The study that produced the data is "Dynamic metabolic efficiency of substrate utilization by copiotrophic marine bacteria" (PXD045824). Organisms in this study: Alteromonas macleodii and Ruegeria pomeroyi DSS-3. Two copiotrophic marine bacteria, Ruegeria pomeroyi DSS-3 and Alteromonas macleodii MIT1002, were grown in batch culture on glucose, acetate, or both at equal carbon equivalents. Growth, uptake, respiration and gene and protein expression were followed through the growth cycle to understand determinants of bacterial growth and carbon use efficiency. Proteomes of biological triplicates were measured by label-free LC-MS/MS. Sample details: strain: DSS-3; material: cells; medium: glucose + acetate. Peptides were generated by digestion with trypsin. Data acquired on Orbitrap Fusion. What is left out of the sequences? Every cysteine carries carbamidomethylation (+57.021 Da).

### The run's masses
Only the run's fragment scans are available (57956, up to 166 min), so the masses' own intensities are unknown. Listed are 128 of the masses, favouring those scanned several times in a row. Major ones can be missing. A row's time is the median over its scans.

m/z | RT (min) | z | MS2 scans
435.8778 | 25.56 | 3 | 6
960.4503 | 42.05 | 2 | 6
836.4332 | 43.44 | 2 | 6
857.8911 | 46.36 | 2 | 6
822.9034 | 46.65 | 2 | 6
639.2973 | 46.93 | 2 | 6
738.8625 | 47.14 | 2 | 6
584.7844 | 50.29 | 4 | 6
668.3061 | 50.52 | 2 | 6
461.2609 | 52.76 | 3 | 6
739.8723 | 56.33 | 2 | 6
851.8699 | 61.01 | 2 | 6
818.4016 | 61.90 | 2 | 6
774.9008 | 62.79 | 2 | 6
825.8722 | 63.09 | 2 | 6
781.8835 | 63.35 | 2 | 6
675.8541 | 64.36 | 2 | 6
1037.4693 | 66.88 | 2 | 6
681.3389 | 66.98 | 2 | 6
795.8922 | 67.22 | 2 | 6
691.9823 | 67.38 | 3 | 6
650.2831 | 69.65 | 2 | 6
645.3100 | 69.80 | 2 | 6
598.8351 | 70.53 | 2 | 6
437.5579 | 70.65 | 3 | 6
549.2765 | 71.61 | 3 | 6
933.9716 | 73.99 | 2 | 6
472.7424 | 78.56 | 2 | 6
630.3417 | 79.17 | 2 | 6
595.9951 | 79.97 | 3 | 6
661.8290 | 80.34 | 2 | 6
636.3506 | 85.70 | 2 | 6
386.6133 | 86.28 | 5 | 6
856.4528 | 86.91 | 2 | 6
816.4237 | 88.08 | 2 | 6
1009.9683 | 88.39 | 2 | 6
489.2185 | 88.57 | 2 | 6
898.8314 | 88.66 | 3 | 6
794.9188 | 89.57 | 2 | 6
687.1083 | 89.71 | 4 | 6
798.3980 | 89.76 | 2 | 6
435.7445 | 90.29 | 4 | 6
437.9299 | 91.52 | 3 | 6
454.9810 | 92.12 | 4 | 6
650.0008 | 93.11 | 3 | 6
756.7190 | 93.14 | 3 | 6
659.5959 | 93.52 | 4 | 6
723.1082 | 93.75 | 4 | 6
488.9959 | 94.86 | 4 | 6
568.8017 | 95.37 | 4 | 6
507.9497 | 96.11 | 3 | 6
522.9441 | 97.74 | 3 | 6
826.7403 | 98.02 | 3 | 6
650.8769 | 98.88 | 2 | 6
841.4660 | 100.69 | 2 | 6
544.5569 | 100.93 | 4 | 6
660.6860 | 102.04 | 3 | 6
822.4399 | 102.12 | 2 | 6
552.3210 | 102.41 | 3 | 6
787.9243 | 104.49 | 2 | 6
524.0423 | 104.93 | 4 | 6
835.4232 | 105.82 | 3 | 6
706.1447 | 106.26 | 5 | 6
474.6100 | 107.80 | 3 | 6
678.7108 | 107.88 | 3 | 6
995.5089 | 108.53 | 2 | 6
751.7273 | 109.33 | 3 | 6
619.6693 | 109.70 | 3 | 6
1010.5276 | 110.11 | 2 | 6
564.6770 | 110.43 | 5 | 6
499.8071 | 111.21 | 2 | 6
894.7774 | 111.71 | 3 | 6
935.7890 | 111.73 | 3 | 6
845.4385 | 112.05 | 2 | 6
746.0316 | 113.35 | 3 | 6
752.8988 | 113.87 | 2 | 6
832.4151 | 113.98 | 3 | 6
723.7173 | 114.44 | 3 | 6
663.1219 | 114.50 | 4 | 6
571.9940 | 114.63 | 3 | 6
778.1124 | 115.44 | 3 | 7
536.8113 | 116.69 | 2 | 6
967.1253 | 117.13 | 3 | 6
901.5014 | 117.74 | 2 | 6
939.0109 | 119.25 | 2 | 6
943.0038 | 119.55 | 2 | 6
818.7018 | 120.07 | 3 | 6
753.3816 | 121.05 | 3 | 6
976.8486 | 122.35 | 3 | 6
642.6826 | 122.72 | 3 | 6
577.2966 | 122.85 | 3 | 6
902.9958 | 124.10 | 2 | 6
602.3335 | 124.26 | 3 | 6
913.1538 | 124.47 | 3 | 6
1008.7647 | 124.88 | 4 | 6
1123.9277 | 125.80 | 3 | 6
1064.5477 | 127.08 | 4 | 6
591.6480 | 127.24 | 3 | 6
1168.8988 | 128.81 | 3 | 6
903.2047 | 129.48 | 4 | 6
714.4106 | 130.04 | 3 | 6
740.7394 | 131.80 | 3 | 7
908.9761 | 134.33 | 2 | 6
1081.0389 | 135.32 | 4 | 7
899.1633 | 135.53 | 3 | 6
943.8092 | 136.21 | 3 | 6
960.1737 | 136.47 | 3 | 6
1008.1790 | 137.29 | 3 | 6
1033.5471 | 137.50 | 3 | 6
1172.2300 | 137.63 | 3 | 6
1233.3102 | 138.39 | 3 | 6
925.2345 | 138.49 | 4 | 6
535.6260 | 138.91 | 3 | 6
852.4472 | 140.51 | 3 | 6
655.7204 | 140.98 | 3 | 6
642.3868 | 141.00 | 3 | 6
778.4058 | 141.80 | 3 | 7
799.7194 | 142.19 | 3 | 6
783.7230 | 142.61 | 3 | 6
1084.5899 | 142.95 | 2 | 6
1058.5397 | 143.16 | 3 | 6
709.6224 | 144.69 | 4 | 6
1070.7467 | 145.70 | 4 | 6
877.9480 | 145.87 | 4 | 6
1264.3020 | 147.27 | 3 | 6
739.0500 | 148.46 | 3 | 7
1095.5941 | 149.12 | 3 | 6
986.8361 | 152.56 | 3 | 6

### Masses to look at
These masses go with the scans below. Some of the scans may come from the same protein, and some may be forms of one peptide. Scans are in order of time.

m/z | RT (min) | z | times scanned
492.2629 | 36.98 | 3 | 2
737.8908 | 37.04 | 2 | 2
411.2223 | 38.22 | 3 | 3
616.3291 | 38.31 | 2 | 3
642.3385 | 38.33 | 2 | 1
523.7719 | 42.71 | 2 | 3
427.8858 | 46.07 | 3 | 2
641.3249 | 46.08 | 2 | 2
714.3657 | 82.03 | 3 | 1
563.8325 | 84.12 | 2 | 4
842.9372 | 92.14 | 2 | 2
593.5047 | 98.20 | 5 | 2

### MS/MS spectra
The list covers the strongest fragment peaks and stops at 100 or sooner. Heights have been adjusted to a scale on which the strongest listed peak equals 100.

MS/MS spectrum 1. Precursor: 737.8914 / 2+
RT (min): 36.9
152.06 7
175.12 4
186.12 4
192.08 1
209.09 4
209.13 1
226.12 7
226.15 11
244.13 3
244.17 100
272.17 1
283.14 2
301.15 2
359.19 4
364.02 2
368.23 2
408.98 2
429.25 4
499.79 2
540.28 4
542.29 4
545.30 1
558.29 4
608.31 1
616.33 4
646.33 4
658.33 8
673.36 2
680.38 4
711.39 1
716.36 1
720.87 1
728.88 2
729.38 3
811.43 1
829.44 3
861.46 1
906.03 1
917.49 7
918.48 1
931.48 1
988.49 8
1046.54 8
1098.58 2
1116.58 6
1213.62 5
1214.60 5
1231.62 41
Annotation:
ion	m/z
int(KG)	186.12
b2-H2O	226.12
y2-H2O	226.15
b2	244.13
y2	244.17
b3-H2O	283.14
b3	301.15
y3	359.19
b4	429.25
b5-H2O	540.28
y5	545.30
b5	558.29
y12^2	616.33
y6	646.33
y13^2	680.38
b7	716.36
precursor-H2O^2	728.88
precursor-NH3^2	729.38
b8-H2O	811.43
b8	829.44
y9	917.49
y10	1046.54
b11-H2O	1098.58
b11	1116.58
b12-H2O	1213.62
b12-NH3	1214.60
b12	1231.62
Peptide candidates:
1) DKGKEGTITSVDPK: 99%
Protein: Large ribosomal subunit protein uL24 (rplX, Q5LW47)

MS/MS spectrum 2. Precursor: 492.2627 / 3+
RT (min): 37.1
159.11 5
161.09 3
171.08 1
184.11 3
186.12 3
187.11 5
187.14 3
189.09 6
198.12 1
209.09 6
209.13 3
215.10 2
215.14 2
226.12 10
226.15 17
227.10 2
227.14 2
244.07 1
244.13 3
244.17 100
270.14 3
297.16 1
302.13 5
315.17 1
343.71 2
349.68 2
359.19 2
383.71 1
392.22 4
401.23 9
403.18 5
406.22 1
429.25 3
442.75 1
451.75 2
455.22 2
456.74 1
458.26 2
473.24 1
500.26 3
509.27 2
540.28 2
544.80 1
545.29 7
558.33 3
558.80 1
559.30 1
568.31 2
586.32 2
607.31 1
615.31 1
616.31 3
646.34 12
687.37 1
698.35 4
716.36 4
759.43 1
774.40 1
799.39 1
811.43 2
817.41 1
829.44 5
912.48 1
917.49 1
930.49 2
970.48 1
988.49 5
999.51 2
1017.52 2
The same neutral mass as scan 1, at another charge and at about the same time. The peaks in common include scan 1's b4, b7, b8, y2, y3, y5, y6 and y9.
Annotation:
ion	m/z
int(SV-CO)	159.11
int(TS-CO)	161.09
int(TS-H2O)	171.08
int(KG)	186.12
int(SV)	187.11
int(TI-CO)	187.14
int(TS)	189.09
int(VD)	215.10
int(TI)	215.14
b2-H2O	226.12
y2-H2O	226.15
b2-NH3	227.10
y2-NH3	227.14
b2	244.13
y2	244.17
int(GKE-H2O)	297.16
int(SVD)	302.13
int(GKE)	315.17
b7-H2O^2	349.68
y3	359.19
int(TSVD)	403.18
b8-H2O^2	406.22
b4	429.25
b9-H2O^2	456.74
y4	458.26
b10-H2O^2	500.26
b10^2	509.27
b5-H2O	540.28
y5	545.29
b11^2	558.80
b11^2 M+1	559.30
b12-H2O^2	607.31
b6	615.31
b12^2	616.31
y6	646.34
b7-H2O	698.35
b7	716.36
y7	759.43
b8-H2O	811.43
b8	829.44
b9-H2O	912.48
y9	917.49
b9	930.49
b10-H2O	999.51
b10	1017.52
Peptide candidates:
1) DKGKEGTITSVDPK: 99%
Protein: Large ribosomal subunit protein uL24 (rplX, Q5LW47)

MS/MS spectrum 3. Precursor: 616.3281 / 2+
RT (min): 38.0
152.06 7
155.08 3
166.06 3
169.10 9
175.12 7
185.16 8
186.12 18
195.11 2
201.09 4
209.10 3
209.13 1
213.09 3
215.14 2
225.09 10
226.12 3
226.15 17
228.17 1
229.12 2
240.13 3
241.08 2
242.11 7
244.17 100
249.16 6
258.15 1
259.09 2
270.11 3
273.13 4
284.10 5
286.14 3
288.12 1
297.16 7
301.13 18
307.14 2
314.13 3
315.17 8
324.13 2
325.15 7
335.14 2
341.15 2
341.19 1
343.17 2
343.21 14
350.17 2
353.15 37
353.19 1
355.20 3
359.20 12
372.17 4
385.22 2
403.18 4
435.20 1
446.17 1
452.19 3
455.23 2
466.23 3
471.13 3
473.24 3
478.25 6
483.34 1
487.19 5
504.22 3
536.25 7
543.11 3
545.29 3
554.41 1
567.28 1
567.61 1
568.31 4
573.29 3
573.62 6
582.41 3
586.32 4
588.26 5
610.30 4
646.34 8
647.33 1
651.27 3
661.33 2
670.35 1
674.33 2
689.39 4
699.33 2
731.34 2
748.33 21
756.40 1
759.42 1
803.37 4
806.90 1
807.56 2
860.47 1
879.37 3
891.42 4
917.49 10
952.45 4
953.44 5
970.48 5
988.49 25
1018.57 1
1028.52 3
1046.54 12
Against scan 2, this peptide measures about 243.12 Da lighter. Shared peaks include that scan's y2, y5, y6, y7 and y9. Shifted by that mass: that scan's b4 to 186.12 (b2 here), b7 to 473.24 (b5 here), b8 to 586.32 (b6 here).
Annotation:
ion	m/z
b2-NH3	169.10
b2	186.12
y2-H2O	226.15
y2	244.17
int(EGT-H2O)	270.11
int(EGT)	288.12
b3-H2O	297.16
b3	315.17
int(TSVD)	403.18
b5-H2O	455.23
b5	473.24
y5	545.29
b6-H2O	568.31
b6	586.32
y6	646.34
b8-H2O	756.40
y7	759.42
y8	860.47
y9	917.49
b10-H2O	970.48
b10	988.49
y10-H2O	1028.52
y10	1046.54
Peptide candidates:
1) GKEGTITSVDPK: 99%
Protein: Large ribosomal subunit protein uL24 (rplX, Q5LW47)

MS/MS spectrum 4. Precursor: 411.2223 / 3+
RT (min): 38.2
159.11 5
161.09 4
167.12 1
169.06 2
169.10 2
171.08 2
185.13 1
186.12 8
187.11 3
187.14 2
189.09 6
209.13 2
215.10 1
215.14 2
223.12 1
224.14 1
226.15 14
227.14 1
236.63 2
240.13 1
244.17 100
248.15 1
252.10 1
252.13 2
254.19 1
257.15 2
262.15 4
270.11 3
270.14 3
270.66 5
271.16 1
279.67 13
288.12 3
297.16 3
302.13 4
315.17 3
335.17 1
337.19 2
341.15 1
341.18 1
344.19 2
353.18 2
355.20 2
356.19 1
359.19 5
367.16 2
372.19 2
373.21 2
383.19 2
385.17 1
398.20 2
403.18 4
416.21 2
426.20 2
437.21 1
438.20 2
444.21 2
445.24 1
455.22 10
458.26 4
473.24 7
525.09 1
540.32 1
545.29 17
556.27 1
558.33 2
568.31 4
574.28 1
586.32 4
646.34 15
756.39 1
Same neutral mass as scan 3, in a different charge state and at about the same time. Shared peaks include scan 3's b2, b3, b5, b6, y2, y5 and y6.
Annotation:
ion	m/z
int(SV-CO)	159.11
int(TS-CO)	161.09
b2-NH3	169.10
int(TS-H2O)	171.08
b2	186.12
int(SV)	187.11
int(TI-CO)	187.14
int(TS)	189.09
int(VD)	215.10
int(TI)	215.14
y2-H2O	226.15
y2-NH3	227.14
y2	244.17
int(EGT-H2O)	270.11
int(EGT)	288.12
b3-H2O	297.16
int(SVD)	302.13
b3	315.17
y3-H2O	341.18
b7^2	344.19
y3	359.19
b4	372.19
int(GTIT)	373.21
int(TSVD)	403.18
int(KEGT)	416.21
b5-H2O	455.22
y4	458.26
b5	473.24
y5	545.29
a6	558.33
b6-H2O	568.31
b6	586.32
y6	646.34
b8-H2O	756.39
Peptide candidates:
1) GKEGTITSVDPK: 99%
Protein: Large ribosomal subunit protein uL24 (rplX, Q5LW47)

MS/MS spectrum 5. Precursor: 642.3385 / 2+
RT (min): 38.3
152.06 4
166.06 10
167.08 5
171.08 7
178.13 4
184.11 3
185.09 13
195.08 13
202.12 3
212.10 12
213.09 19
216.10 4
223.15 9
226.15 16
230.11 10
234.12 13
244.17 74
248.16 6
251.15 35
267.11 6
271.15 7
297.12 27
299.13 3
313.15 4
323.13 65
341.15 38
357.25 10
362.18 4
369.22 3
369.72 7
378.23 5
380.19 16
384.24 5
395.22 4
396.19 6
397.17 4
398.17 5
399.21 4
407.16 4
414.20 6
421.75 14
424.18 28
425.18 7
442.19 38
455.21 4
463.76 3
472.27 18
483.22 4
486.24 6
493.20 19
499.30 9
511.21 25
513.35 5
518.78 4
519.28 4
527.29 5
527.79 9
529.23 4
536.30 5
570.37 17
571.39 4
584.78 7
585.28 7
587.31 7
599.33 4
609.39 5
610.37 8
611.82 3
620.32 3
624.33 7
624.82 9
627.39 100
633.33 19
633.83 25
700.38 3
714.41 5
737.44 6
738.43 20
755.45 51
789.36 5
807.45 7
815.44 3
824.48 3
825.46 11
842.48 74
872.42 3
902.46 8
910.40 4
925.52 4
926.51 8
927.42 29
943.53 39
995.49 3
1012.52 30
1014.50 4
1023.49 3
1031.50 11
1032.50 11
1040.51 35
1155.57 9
Annotation:
ion	m/z
a2	185.09
b2-H2O	195.08
int(TQ-CO)	202.12
int(TQ-H2O)	212.10
b2	213.09
int(SQ)	216.10
y2-H2O	226.15
int(TQ)	230.11
y2	244.17
int(GGR)	271.15
a3	313.15
b3-H2O	323.13
b3	341.15
y3	357.25
y7-NH3^2	369.72
y7^2	378.23
int(GGRL)	384.24
int(QGGR)	399.21
a4	414.20
y8^2	421.75
b4-H2O	424.18
b4	442.19
y9-NH3^2	463.76
y9^2	472.27
b5-H2O	511.21
y4	513.35
y10-H2O^2	527.29
y10-NH3^2	527.79
b5	529.23
y10^2	536.30
y5	570.37
y6-NH3	610.37
y6	627.39
precursor-H2O^2	633.33
precursor-NH3^2	633.83
y7-NH3	738.43
y7	755.45
y8-H2O	824.48
y8-NH3	825.46
y8	842.48
b9-NH3	910.40
y9-H2O	925.52
y9-NH3	926.51
b9	927.42
y9	943.53
a10	1012.52
b10-NH3	1023.49
b10	1040.51
Peptide candidates:
1) (-17.03)-QTQTSQGGRLPK: 99%
Protein: Large ribosomal subunit protein uL24 (rplX, Q5LW47)

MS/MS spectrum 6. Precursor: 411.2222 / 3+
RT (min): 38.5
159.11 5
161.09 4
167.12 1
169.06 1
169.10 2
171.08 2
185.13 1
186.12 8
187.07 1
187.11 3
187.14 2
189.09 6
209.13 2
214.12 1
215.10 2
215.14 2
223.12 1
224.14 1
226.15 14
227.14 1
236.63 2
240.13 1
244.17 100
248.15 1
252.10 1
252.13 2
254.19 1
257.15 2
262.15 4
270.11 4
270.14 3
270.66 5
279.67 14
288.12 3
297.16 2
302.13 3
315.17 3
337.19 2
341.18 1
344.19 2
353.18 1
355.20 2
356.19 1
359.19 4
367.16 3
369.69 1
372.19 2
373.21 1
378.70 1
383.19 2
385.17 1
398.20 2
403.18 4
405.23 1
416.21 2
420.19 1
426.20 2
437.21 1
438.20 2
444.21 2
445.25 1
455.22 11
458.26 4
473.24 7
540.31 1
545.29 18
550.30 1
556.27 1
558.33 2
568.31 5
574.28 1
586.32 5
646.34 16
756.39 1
Same precursor as scan 4 and at about the same time. Shared peaks include scan 4's b5, b6, b7^2, y2, y3, y4, y5 and y6.
Annotation:
ion	m/z
int(SV-CO)	159.11
int(TS-CO)	161.09
int(EG-H2O)	169.06
b2-NH3	169.10
int(TS-H2O)	171.08
b2	186.12
int(EG)	187.07
int(SV)	187.11
int(TI-CO)	187.14
int(TS)	189.09
int(VD)	215.10
int(TI)	215.14
y2-H2O	226.15
y2-NH3	227.14
y2	244.17
int(EGT-H2O)	270.11
int(EGT)	288.12
b3-H2O	297.16
int(SVD)	302.13
b3	315.17
y3-H2O	341.18
b7^2	344.19
y3	359.19
b4	372.19
int(GTIT)	373.21
b8-H2O^2	378.70
int(TSVD)	403.18
int(KEGT)	416.21
b5-H2O	455.22
y4	458.26
b5	473.24
y5	545.29
a6	558.33
b6-H2O	568.31
b6	586.32
y6	646.34
b8-H2O	756.39
Peptide candidates:
1) GKEGTITSVDPK: 99%
Protein: Large ribosomal subunit protein uL24 (rplX, Q5LW47)

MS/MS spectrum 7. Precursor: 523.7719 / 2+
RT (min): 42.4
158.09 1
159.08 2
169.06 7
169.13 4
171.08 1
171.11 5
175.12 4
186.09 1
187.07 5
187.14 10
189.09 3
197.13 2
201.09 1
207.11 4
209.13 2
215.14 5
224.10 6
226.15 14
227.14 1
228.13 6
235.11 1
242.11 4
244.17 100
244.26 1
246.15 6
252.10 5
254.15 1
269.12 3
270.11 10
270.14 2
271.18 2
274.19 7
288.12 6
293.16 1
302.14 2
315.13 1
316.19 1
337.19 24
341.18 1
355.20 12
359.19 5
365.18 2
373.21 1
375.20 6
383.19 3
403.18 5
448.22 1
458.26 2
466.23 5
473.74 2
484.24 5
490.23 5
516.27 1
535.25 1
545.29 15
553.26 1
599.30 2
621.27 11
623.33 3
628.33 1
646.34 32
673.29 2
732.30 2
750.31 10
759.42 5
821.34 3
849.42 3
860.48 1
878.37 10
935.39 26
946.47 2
Compared with scan 3, this peptide measures about 185.11 Da lighter. Recurring here: that scan's y2, y5, y6 and y7. Moved by the same mass: scan 3's b5 to 288.12 (b3 here).
Annotation:
ion	m/z
a2	159.08
b2-H2O	169.06
int(TS-H2O)	171.08
b2	187.07
int(TI-CO)	187.14
int(TS)	189.09
int(TI-H2O)	197.13
int(TI)	215.14
y2-H2O	226.15
y2-NH3	227.14
y2	244.17
b3-H2O	270.11
b3	288.12
int(SVD)	302.14
int(TIT)	316.19
y3-H2O	341.18
y3	359.19
int(GTIT)	373.21
b4-H2O	383.19
int(TSVD)	403.18
y4	458.26
b5-H2O	484.24
y5	545.29
y6-H2O	628.33
y6	646.34
y7	759.42
Peptide candidates:
1) EGTITSVDPK: 99%
Protein: Large ribosomal subunit protein uL24 (rplX, Q5LW47)
Likely interfering peptide: LGGAEMDEAR/2 at m/z 524.74, with b2 171.11, y1 175.12, b3 228.13, y2 246.15, y3 375.20, y4 490.23, y5 621.27, y6 750.31, y7 821.34, y8 878.37, y9 935.39

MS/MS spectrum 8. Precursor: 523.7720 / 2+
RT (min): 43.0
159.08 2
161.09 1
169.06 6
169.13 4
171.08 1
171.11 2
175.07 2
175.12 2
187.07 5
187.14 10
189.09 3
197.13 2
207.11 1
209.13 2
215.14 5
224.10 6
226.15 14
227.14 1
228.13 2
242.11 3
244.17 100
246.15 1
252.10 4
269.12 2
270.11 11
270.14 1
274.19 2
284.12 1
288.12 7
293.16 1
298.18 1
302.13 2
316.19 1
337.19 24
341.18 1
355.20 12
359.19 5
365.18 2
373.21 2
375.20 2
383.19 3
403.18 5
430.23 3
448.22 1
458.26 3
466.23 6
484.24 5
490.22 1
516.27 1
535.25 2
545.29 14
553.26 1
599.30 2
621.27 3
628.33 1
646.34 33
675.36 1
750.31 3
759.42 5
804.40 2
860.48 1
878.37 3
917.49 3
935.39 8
Same precursor as scan 7. Recurring here: scan 7's b2, b3, y2, y3, y4, y5, y6 and y7.
Annotation:
ion	m/z
a2	159.08
int(TS-CO)	161.09
b2-H2O	169.06
int(TS-H2O)	171.08
b2	187.07
int(TI-CO)	187.14
int(TS)	189.09
int(TI-H2O)	197.13
int(TI)	215.14
y2-H2O	226.15
y2-NH3	227.14
y2	244.17
b3-H2O	270.11
int(SVD-H2O)	284.12
b3	288.12
int(TIT-H2O)	298.18
int(SVD)	302.13
int(TIT)	316.19
y3-H2O	341.18
y3	359.19
int(GTIT)	373.21
b4-H2O	383.19
int(TSVD)	403.18
y4	458.26
b5-H2O	484.24
y5	545.29
y6-H2O	628.33
y6	646.34
y7	759.42
y8	860.48
y9	917.49
Peptide candidates:
1) EGTITSVDPK: 99%
Protein: Large ribosomal subunit protein uL24 (rplX, Q5LW47)
Likely interfering peptide: LGGAEMDEAR/2 at m/z 524.74, with b2 171.11, y1 175.12, b3 228.13, y3 375.20, y4 490.22, y5 621.27, y6 750.31, y8 878.37, y9 935.39

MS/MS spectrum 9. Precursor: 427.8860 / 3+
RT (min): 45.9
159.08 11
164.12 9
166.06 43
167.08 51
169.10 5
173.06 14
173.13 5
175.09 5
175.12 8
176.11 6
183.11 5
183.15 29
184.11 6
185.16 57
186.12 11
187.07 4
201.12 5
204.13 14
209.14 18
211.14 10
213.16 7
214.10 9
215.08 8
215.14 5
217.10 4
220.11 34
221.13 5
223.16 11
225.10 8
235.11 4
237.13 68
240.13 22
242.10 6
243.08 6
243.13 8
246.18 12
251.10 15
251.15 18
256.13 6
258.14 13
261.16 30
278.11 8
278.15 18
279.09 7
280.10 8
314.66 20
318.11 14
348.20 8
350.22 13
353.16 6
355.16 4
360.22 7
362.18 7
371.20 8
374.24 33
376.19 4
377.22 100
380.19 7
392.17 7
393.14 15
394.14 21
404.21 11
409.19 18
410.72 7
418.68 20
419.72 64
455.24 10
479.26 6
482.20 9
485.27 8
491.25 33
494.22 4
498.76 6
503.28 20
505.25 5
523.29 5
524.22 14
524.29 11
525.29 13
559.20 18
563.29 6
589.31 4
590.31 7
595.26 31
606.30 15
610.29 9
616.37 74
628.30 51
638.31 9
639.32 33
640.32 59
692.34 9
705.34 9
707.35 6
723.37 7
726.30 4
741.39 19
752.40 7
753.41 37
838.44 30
Annotation:
ion	m/z
b2	173.06
a3	258.14
y6^2	314.66
b4-H2O	355.16
y7^2	371.20
y4	404.21
y8-H2O^2	410.72
y8^2	419.72
y9^2	455.24
y5	491.25
y10^2	498.76
y6-H2O	610.29
y6	628.30
y7	741.39
y8	838.44
Peptide candidates:
1) DGLSAPLHSGAEK: 99%
Protein: TRAP transporter solute receptor, TAXI family (SPO2187, Q5LRE3)

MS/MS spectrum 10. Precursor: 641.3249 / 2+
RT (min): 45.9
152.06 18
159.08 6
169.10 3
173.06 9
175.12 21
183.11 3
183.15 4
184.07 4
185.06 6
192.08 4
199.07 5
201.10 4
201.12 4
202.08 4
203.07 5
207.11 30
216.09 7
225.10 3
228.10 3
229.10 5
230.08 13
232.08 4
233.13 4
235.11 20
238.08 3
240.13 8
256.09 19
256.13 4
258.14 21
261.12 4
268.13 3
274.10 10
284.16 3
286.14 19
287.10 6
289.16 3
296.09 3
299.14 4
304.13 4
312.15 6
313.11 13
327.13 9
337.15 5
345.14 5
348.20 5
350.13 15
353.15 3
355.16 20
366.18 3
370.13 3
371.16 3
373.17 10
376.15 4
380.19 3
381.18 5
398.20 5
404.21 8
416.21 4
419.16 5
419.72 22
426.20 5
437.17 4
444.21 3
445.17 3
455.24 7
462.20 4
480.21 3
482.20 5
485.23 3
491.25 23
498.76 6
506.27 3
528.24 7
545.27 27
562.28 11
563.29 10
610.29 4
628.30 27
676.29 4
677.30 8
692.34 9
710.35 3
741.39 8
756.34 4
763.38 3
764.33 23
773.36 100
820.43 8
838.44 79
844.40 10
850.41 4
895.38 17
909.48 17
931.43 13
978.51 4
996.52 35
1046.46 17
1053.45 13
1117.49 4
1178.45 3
The same neutral mass as scan 9, in a different charge state and at about the same time. Recurring here: that scan's y4, y5, y6, y7, y8, y8^2, y9^2 and y10^2.
Annotation:
ion	m/z
b2	173.06
int(SAP)	256.13
a3	258.14
b3-H2O	268.13
b3	286.14
int(SGAE)	345.14
int(PLH)	348.20
b4-H2O	355.16
b4	373.17
y4	404.21
a5	416.21
y8^2	419.72
b5-H2O	426.20
b5	444.21
y9^2	455.24
y5	491.25
y10^2	498.76
int(PLHSGA)	563.29
y6-H2O	610.29
y6	628.30
y7	741.39
y8-H2O	820.43
y8	838.44
y9	909.48
y10	996.52
Peptide candidates:
1) DGLSAPLHSGAEK: 99%
Protein: TRAP transporter solute receptor, TAXI family (SPO2187, Q5LRE3)
Likely interfering peptide: YADSAPMPASDR/2 at m/z 640.78, with y1 175.12, b2 235.11, b3 350.13, b4 437.17, y5 545.27, y7 773.36, y8 844.40, y9 931.43, y10 1046.46, y11 1117.49

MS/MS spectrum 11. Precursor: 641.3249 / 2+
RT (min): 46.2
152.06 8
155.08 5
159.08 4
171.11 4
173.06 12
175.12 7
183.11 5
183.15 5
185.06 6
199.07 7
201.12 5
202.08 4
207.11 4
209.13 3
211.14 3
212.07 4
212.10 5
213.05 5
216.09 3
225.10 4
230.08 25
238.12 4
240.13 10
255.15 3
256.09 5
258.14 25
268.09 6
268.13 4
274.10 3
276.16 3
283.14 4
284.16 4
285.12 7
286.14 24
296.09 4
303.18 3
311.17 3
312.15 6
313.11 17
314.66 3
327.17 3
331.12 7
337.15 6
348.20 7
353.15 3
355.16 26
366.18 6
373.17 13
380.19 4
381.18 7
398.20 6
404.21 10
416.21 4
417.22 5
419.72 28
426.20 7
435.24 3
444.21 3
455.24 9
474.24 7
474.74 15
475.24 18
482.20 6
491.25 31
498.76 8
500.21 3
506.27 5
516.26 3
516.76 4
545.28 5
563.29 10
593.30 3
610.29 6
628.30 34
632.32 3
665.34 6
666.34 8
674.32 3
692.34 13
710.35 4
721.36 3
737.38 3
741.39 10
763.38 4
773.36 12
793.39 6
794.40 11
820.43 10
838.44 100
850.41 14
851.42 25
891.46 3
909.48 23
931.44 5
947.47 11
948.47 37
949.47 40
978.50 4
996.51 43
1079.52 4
The same precursor as scan 10 and at about the same time. The peaks in common include that scan's y6, y7, y8, y8^2, y9, y9^2, y10 and y10^2.
Annotation:
ion	m/z
int(SA)	159.08
int(GL)	171.11
b2	173.06
int(LS-H2O)	183.11
int(PL-CO)	183.15
int(LS)	201.12
int(PL)	211.14
int(HS)	225.10
a3	258.14
b3-H2O	268.13
y2	276.16
b3	286.14
y6^2	314.66
int(PLH)	348.20
int(HSGA)	353.15
b4-H2O	355.16
b4	373.17
y4	404.21
a5	416.21
y8^2	419.72
b5-H2O	426.20
int(PLHS)	435.24
b5	444.21
y9^2	455.24
y5	491.25
y10^2	498.76
int(PLHSGA)	563.29
y6-H2O	610.29
y6	628.30
precursor-H2O^2	632.32
y7	741.39
y8-H2O	820.43
y8	838.44
y9-H2O	891.46
y9	909.48
y10-H2O	978.50
y10	996.51
Peptide candidates:
1) DGLSAPLHSGAEK: 99%
Protein: TRAP transporter solute receptor, TAXI family (SPO2187, Q5LRE3)

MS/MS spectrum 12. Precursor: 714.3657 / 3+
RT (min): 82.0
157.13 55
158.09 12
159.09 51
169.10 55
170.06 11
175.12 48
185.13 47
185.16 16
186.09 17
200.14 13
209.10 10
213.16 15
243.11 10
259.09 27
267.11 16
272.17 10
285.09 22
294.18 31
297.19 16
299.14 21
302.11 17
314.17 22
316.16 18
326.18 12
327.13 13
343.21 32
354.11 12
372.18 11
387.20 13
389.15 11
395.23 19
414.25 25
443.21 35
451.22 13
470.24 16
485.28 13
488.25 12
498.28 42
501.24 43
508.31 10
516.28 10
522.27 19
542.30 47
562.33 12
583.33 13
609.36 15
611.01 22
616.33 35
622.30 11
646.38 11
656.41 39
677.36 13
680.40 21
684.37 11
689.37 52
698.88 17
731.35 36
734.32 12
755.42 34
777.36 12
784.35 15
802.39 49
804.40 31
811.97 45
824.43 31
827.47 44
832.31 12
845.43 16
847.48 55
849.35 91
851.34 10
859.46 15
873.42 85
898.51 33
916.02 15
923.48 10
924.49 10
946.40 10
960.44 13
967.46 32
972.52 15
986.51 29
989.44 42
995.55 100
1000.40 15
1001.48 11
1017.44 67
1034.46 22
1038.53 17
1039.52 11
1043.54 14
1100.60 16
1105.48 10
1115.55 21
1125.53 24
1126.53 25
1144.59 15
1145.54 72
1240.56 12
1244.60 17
Annotation: no assignments
Peptide candidates: not identified
Seems to contain ions of: ANDNYRDPAKPAFATLTFK/3 at m/z 714.03, with b2 186.09, y2 294.18, y3 395.23, y4 508.31, y5 609.36, y6 680.40, b6 734.32, y7 827.47, b7 849.35, y8 898.51, b8 946.40, y9 995.55, b9 1017.44, b10 1145.54

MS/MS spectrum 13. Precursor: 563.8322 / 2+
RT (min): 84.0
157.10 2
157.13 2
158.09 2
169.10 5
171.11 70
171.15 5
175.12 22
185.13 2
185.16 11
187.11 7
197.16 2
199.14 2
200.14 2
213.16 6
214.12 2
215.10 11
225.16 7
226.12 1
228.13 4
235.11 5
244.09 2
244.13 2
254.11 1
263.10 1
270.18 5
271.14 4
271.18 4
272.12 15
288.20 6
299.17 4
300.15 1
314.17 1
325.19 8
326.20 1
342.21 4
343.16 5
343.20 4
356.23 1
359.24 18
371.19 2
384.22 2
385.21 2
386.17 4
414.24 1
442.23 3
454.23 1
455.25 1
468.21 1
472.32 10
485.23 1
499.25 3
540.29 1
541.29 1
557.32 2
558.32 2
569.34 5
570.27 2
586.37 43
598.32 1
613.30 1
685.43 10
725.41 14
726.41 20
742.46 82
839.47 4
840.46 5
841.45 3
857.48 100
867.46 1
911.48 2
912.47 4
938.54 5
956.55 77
Annotation:
ion	m/z
int(GV)	157.10
int(IA-CO)	157.13
y1-NH3	158.09
b2	171.11
int(VV-CO)	171.15
y1	175.12
int(IA)	185.13
int(VD-CO)	187.11
int(VV)	199.14
int(NI-CO)	200.14
int(VN)	214.12
int(VD)	215.10
int(NI)	228.13
b3	270.18
int(GVN)	271.14
y2-NH3	271.18
int(VDG)	272.12
y2	288.20
int(NIA)	299.17
int(VVD)	314.17
y3-NH3	342.21
y3	359.24
int(VVDG)	371.19
int(GVNI)	384.22
b4	385.21
int(DGVN)	386.17
a5	414.24
b5	442.23
y4	472.32
b6	541.29
y5-NH3	569.34
y5	586.37
y6	685.43
y7	742.46
y8-NH3	840.46
y8	857.48
y9-H2O	938.54
y9	956.55
Peptide candidates:
1) AVVDGVNIAIR: 99%
Protein: Large ribosomal subunit protein uL24 (rplX, Q5LW47)

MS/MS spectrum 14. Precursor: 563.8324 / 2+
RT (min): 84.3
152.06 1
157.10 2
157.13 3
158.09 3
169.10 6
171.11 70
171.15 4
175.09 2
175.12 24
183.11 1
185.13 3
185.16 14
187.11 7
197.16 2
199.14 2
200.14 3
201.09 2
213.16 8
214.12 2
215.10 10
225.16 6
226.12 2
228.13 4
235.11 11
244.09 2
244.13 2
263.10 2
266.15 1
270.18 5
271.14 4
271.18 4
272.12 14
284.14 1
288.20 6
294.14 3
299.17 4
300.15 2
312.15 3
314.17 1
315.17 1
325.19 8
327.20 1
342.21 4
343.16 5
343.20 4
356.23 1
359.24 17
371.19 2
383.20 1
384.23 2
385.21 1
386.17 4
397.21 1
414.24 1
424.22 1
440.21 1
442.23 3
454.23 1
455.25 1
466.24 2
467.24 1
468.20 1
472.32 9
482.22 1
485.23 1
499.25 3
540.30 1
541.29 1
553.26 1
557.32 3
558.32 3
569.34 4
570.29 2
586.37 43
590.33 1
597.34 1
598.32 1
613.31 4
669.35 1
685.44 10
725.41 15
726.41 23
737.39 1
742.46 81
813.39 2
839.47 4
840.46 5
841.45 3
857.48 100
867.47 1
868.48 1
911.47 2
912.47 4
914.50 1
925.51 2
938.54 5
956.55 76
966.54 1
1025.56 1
The same precursor as scan 13 and at about the same time. The peaks in common include that scan's y2, y3, y4, y5, y6, y7, y8 and y9.
Annotation:
ion	m/z
int(GV)	157.10
int(IA-CO)	157.13
y1-NH3	158.09
b2	171.11
int(VV-CO)	171.15
y1	175.12
int(IA)	185.13
int(VD-CO)	187.11
int(VV)	199.14
int(NI-CO)	200.14
int(VN)	214.12
int(VD)	215.10
int(NI)	228.13
b3	270.18
int(GVN)	271.14
y2-NH3	271.18
int(VDG)	272.12
y2	288.20
int(NIA)	299.17
int(VVD)	314.17
int(VNI)	327.20
y3-NH3	342.21
y3	359.24
int(VVDG)	371.19
b4	385.21
int(DGVN)	386.17
b5-H2O	424.22
b5	442.23
y4	472.32
b6	541.29
y5-NH3	569.34
y5	586.37
y6	685.44
y7	742.46
y8-NH3	840.46
y8	857.48
y9-H2O	938.54
y9	956.55
Peptide candidates:
1) AVVDGVNIAIR: 99%
Protein: Large ribosomal subunit protein uL24 (rplX, Q5LW47)

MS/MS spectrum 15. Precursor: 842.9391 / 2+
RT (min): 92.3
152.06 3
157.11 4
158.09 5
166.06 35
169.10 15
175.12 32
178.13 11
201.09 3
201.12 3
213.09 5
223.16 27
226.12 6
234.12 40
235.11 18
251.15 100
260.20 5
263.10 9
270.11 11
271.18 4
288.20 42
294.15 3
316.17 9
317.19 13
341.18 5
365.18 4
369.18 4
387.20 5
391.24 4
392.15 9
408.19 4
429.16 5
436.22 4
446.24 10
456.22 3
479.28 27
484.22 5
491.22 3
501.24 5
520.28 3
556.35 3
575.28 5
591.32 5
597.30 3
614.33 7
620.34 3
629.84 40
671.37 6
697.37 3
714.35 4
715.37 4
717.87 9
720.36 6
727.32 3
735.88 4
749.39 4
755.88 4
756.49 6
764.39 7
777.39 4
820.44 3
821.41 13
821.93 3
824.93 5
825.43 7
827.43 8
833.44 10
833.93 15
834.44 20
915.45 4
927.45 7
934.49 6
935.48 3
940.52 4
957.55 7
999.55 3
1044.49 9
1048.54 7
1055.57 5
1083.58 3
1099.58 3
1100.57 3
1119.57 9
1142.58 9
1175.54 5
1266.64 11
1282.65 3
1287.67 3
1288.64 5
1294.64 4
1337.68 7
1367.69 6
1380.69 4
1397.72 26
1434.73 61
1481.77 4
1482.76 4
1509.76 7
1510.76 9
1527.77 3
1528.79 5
Annotation:
ion	m/z
a2	223.16
b2	251.15
y2	260.20
int(PAF)	316.17
int(PAFA)	387.20
y3	391.24
int(PAFAN)	501.24
y4	520.28
y5	591.32
int(PAFANL)	614.33
y13^2	717.87
y6	720.36
y14-H2O^2	777.39
y7	821.41
precursor-H2O^2	833.93
precursor-H2O^2 M+1	834.44
y8	934.49
y9	1048.54
y10	1119.57
y11	1266.64
b12	1294.64
y12	1337.68
y13	1434.73
Peptide candidates:
1) LHPAFANLTEAEMIK: 99%
Protein: TRAP transporter solute receptor, TAXI family (SPO2187, Q5LRE3)
Likely interfering peptide: GVGPDVSDILREEAAR/2 at m/z 842.43, with y1 175.12, y3 317.19, y4 446.24, y5 575.28, y8 957.55, b13 1367.69, b15 1509.76, y14 1527.77

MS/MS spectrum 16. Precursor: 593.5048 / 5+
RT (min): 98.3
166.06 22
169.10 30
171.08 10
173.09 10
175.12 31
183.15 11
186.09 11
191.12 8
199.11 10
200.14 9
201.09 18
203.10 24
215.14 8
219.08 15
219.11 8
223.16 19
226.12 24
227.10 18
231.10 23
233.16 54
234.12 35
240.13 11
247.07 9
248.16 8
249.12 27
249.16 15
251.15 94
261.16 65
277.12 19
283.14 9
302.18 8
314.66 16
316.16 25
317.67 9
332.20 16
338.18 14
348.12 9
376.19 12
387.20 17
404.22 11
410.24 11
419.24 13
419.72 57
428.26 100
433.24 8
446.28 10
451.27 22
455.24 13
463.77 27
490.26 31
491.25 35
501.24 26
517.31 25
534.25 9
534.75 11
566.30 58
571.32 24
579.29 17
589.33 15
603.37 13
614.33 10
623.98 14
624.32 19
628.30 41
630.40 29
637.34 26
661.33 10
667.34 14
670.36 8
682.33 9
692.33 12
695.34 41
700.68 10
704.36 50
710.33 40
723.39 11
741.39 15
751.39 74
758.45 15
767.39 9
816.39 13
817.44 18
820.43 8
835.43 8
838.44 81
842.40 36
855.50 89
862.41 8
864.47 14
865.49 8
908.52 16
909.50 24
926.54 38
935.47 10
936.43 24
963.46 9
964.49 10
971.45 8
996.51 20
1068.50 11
Relative to scan 9, the neutral mass is about 1681.85 Da heavier. Recurring here: scan 9's y4, y5, y6, y6^2, y7, y8, y8^2 and y9^2.
Annotation:
ion	m/z
a2	223.16
b2	251.15
y6^2	314.66
int(PAF)	316.16
int(LHS)	338.18
int(AEM(+15.99))	348.12
int(PAFA)	387.20
y4	404.22
b4	419.24
y8^2	419.72
y9^2	455.24
y5	491.25
int(PAFAN)	501.24
int(PAFANL)	614.33
y18^3	623.98
y18^3 M+1	624.32
y6	628.30
b6	637.34
y20^3	700.68
y7	741.39
b7	751.39
y8-H2O	820.43
y16^2	835.43
y8	838.44
b8	864.47
y18^2	935.47
y10	996.51
Peptide candidates:
1) LHPAFANLTEAEM(+15.99)IKDGLSAPLHSGAEK: 99%
Protein: TRAP transporter solute receptor, TAXI family (SPO2187, Q5LRE3)
Likely interfering peptide: LYGAEPANFLDVGGGATK/3 at m/z 593.97, with y2 248.16, y5 433.24, y6 490.26, b5 534.25, y8 704.36, b8 816.39, y9 817.44, b9 963.46

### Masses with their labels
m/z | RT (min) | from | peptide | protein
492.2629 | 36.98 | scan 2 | DKGKEGTITSVDPK | rplX
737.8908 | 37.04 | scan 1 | DKGKEGTITSVDPK | rplX
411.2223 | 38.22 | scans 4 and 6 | GKEGTITSVDPK | rplX
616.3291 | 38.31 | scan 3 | GKEGTITSVDPK | rplX
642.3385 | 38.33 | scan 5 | (-17.03)-QTQTSQGGRLPK | rplX
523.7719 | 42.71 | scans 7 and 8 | EGTITSVDPK | rplX
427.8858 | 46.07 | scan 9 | DGLSAPLHSGAEK | TRAP transporter solute receptor, TAXI family (Q5LRE3)
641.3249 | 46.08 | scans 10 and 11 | DGLSAPLHSGAEK | TRAP transporter solute receptor, TAXI family (Q5LRE3)
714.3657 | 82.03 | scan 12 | unknown | -
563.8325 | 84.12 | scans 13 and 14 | AVVDGVNIAIR | rplX
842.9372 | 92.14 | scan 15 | LHPAFANLTEAEMIK | TRAP transporter solute receptor, TAXI family (Q5LRE3)
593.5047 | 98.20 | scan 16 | LHPAFANLTEAEM(+15.99)IKDGLSAPLHSGAEK | TRAP transporter solute receptor, TAXI family (Q5LRE3)

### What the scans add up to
- Scans 1, 2, 3, 4, 5, 6, 7, 8, 13 and 14: 5 peptides of Large ribosomal subunit protein uL24 (rplX, Q5LW47). These scans cover residues 18-31, 35-45 and 49-60 of its 103 residues.
- Scans 9, 10, 11, 15 and 16: 3 peptides of TRAP transporter solute receptor, TAXI family (SPO2187, Q5LRE3). These scans cover residues 297-324 of its 333 residues.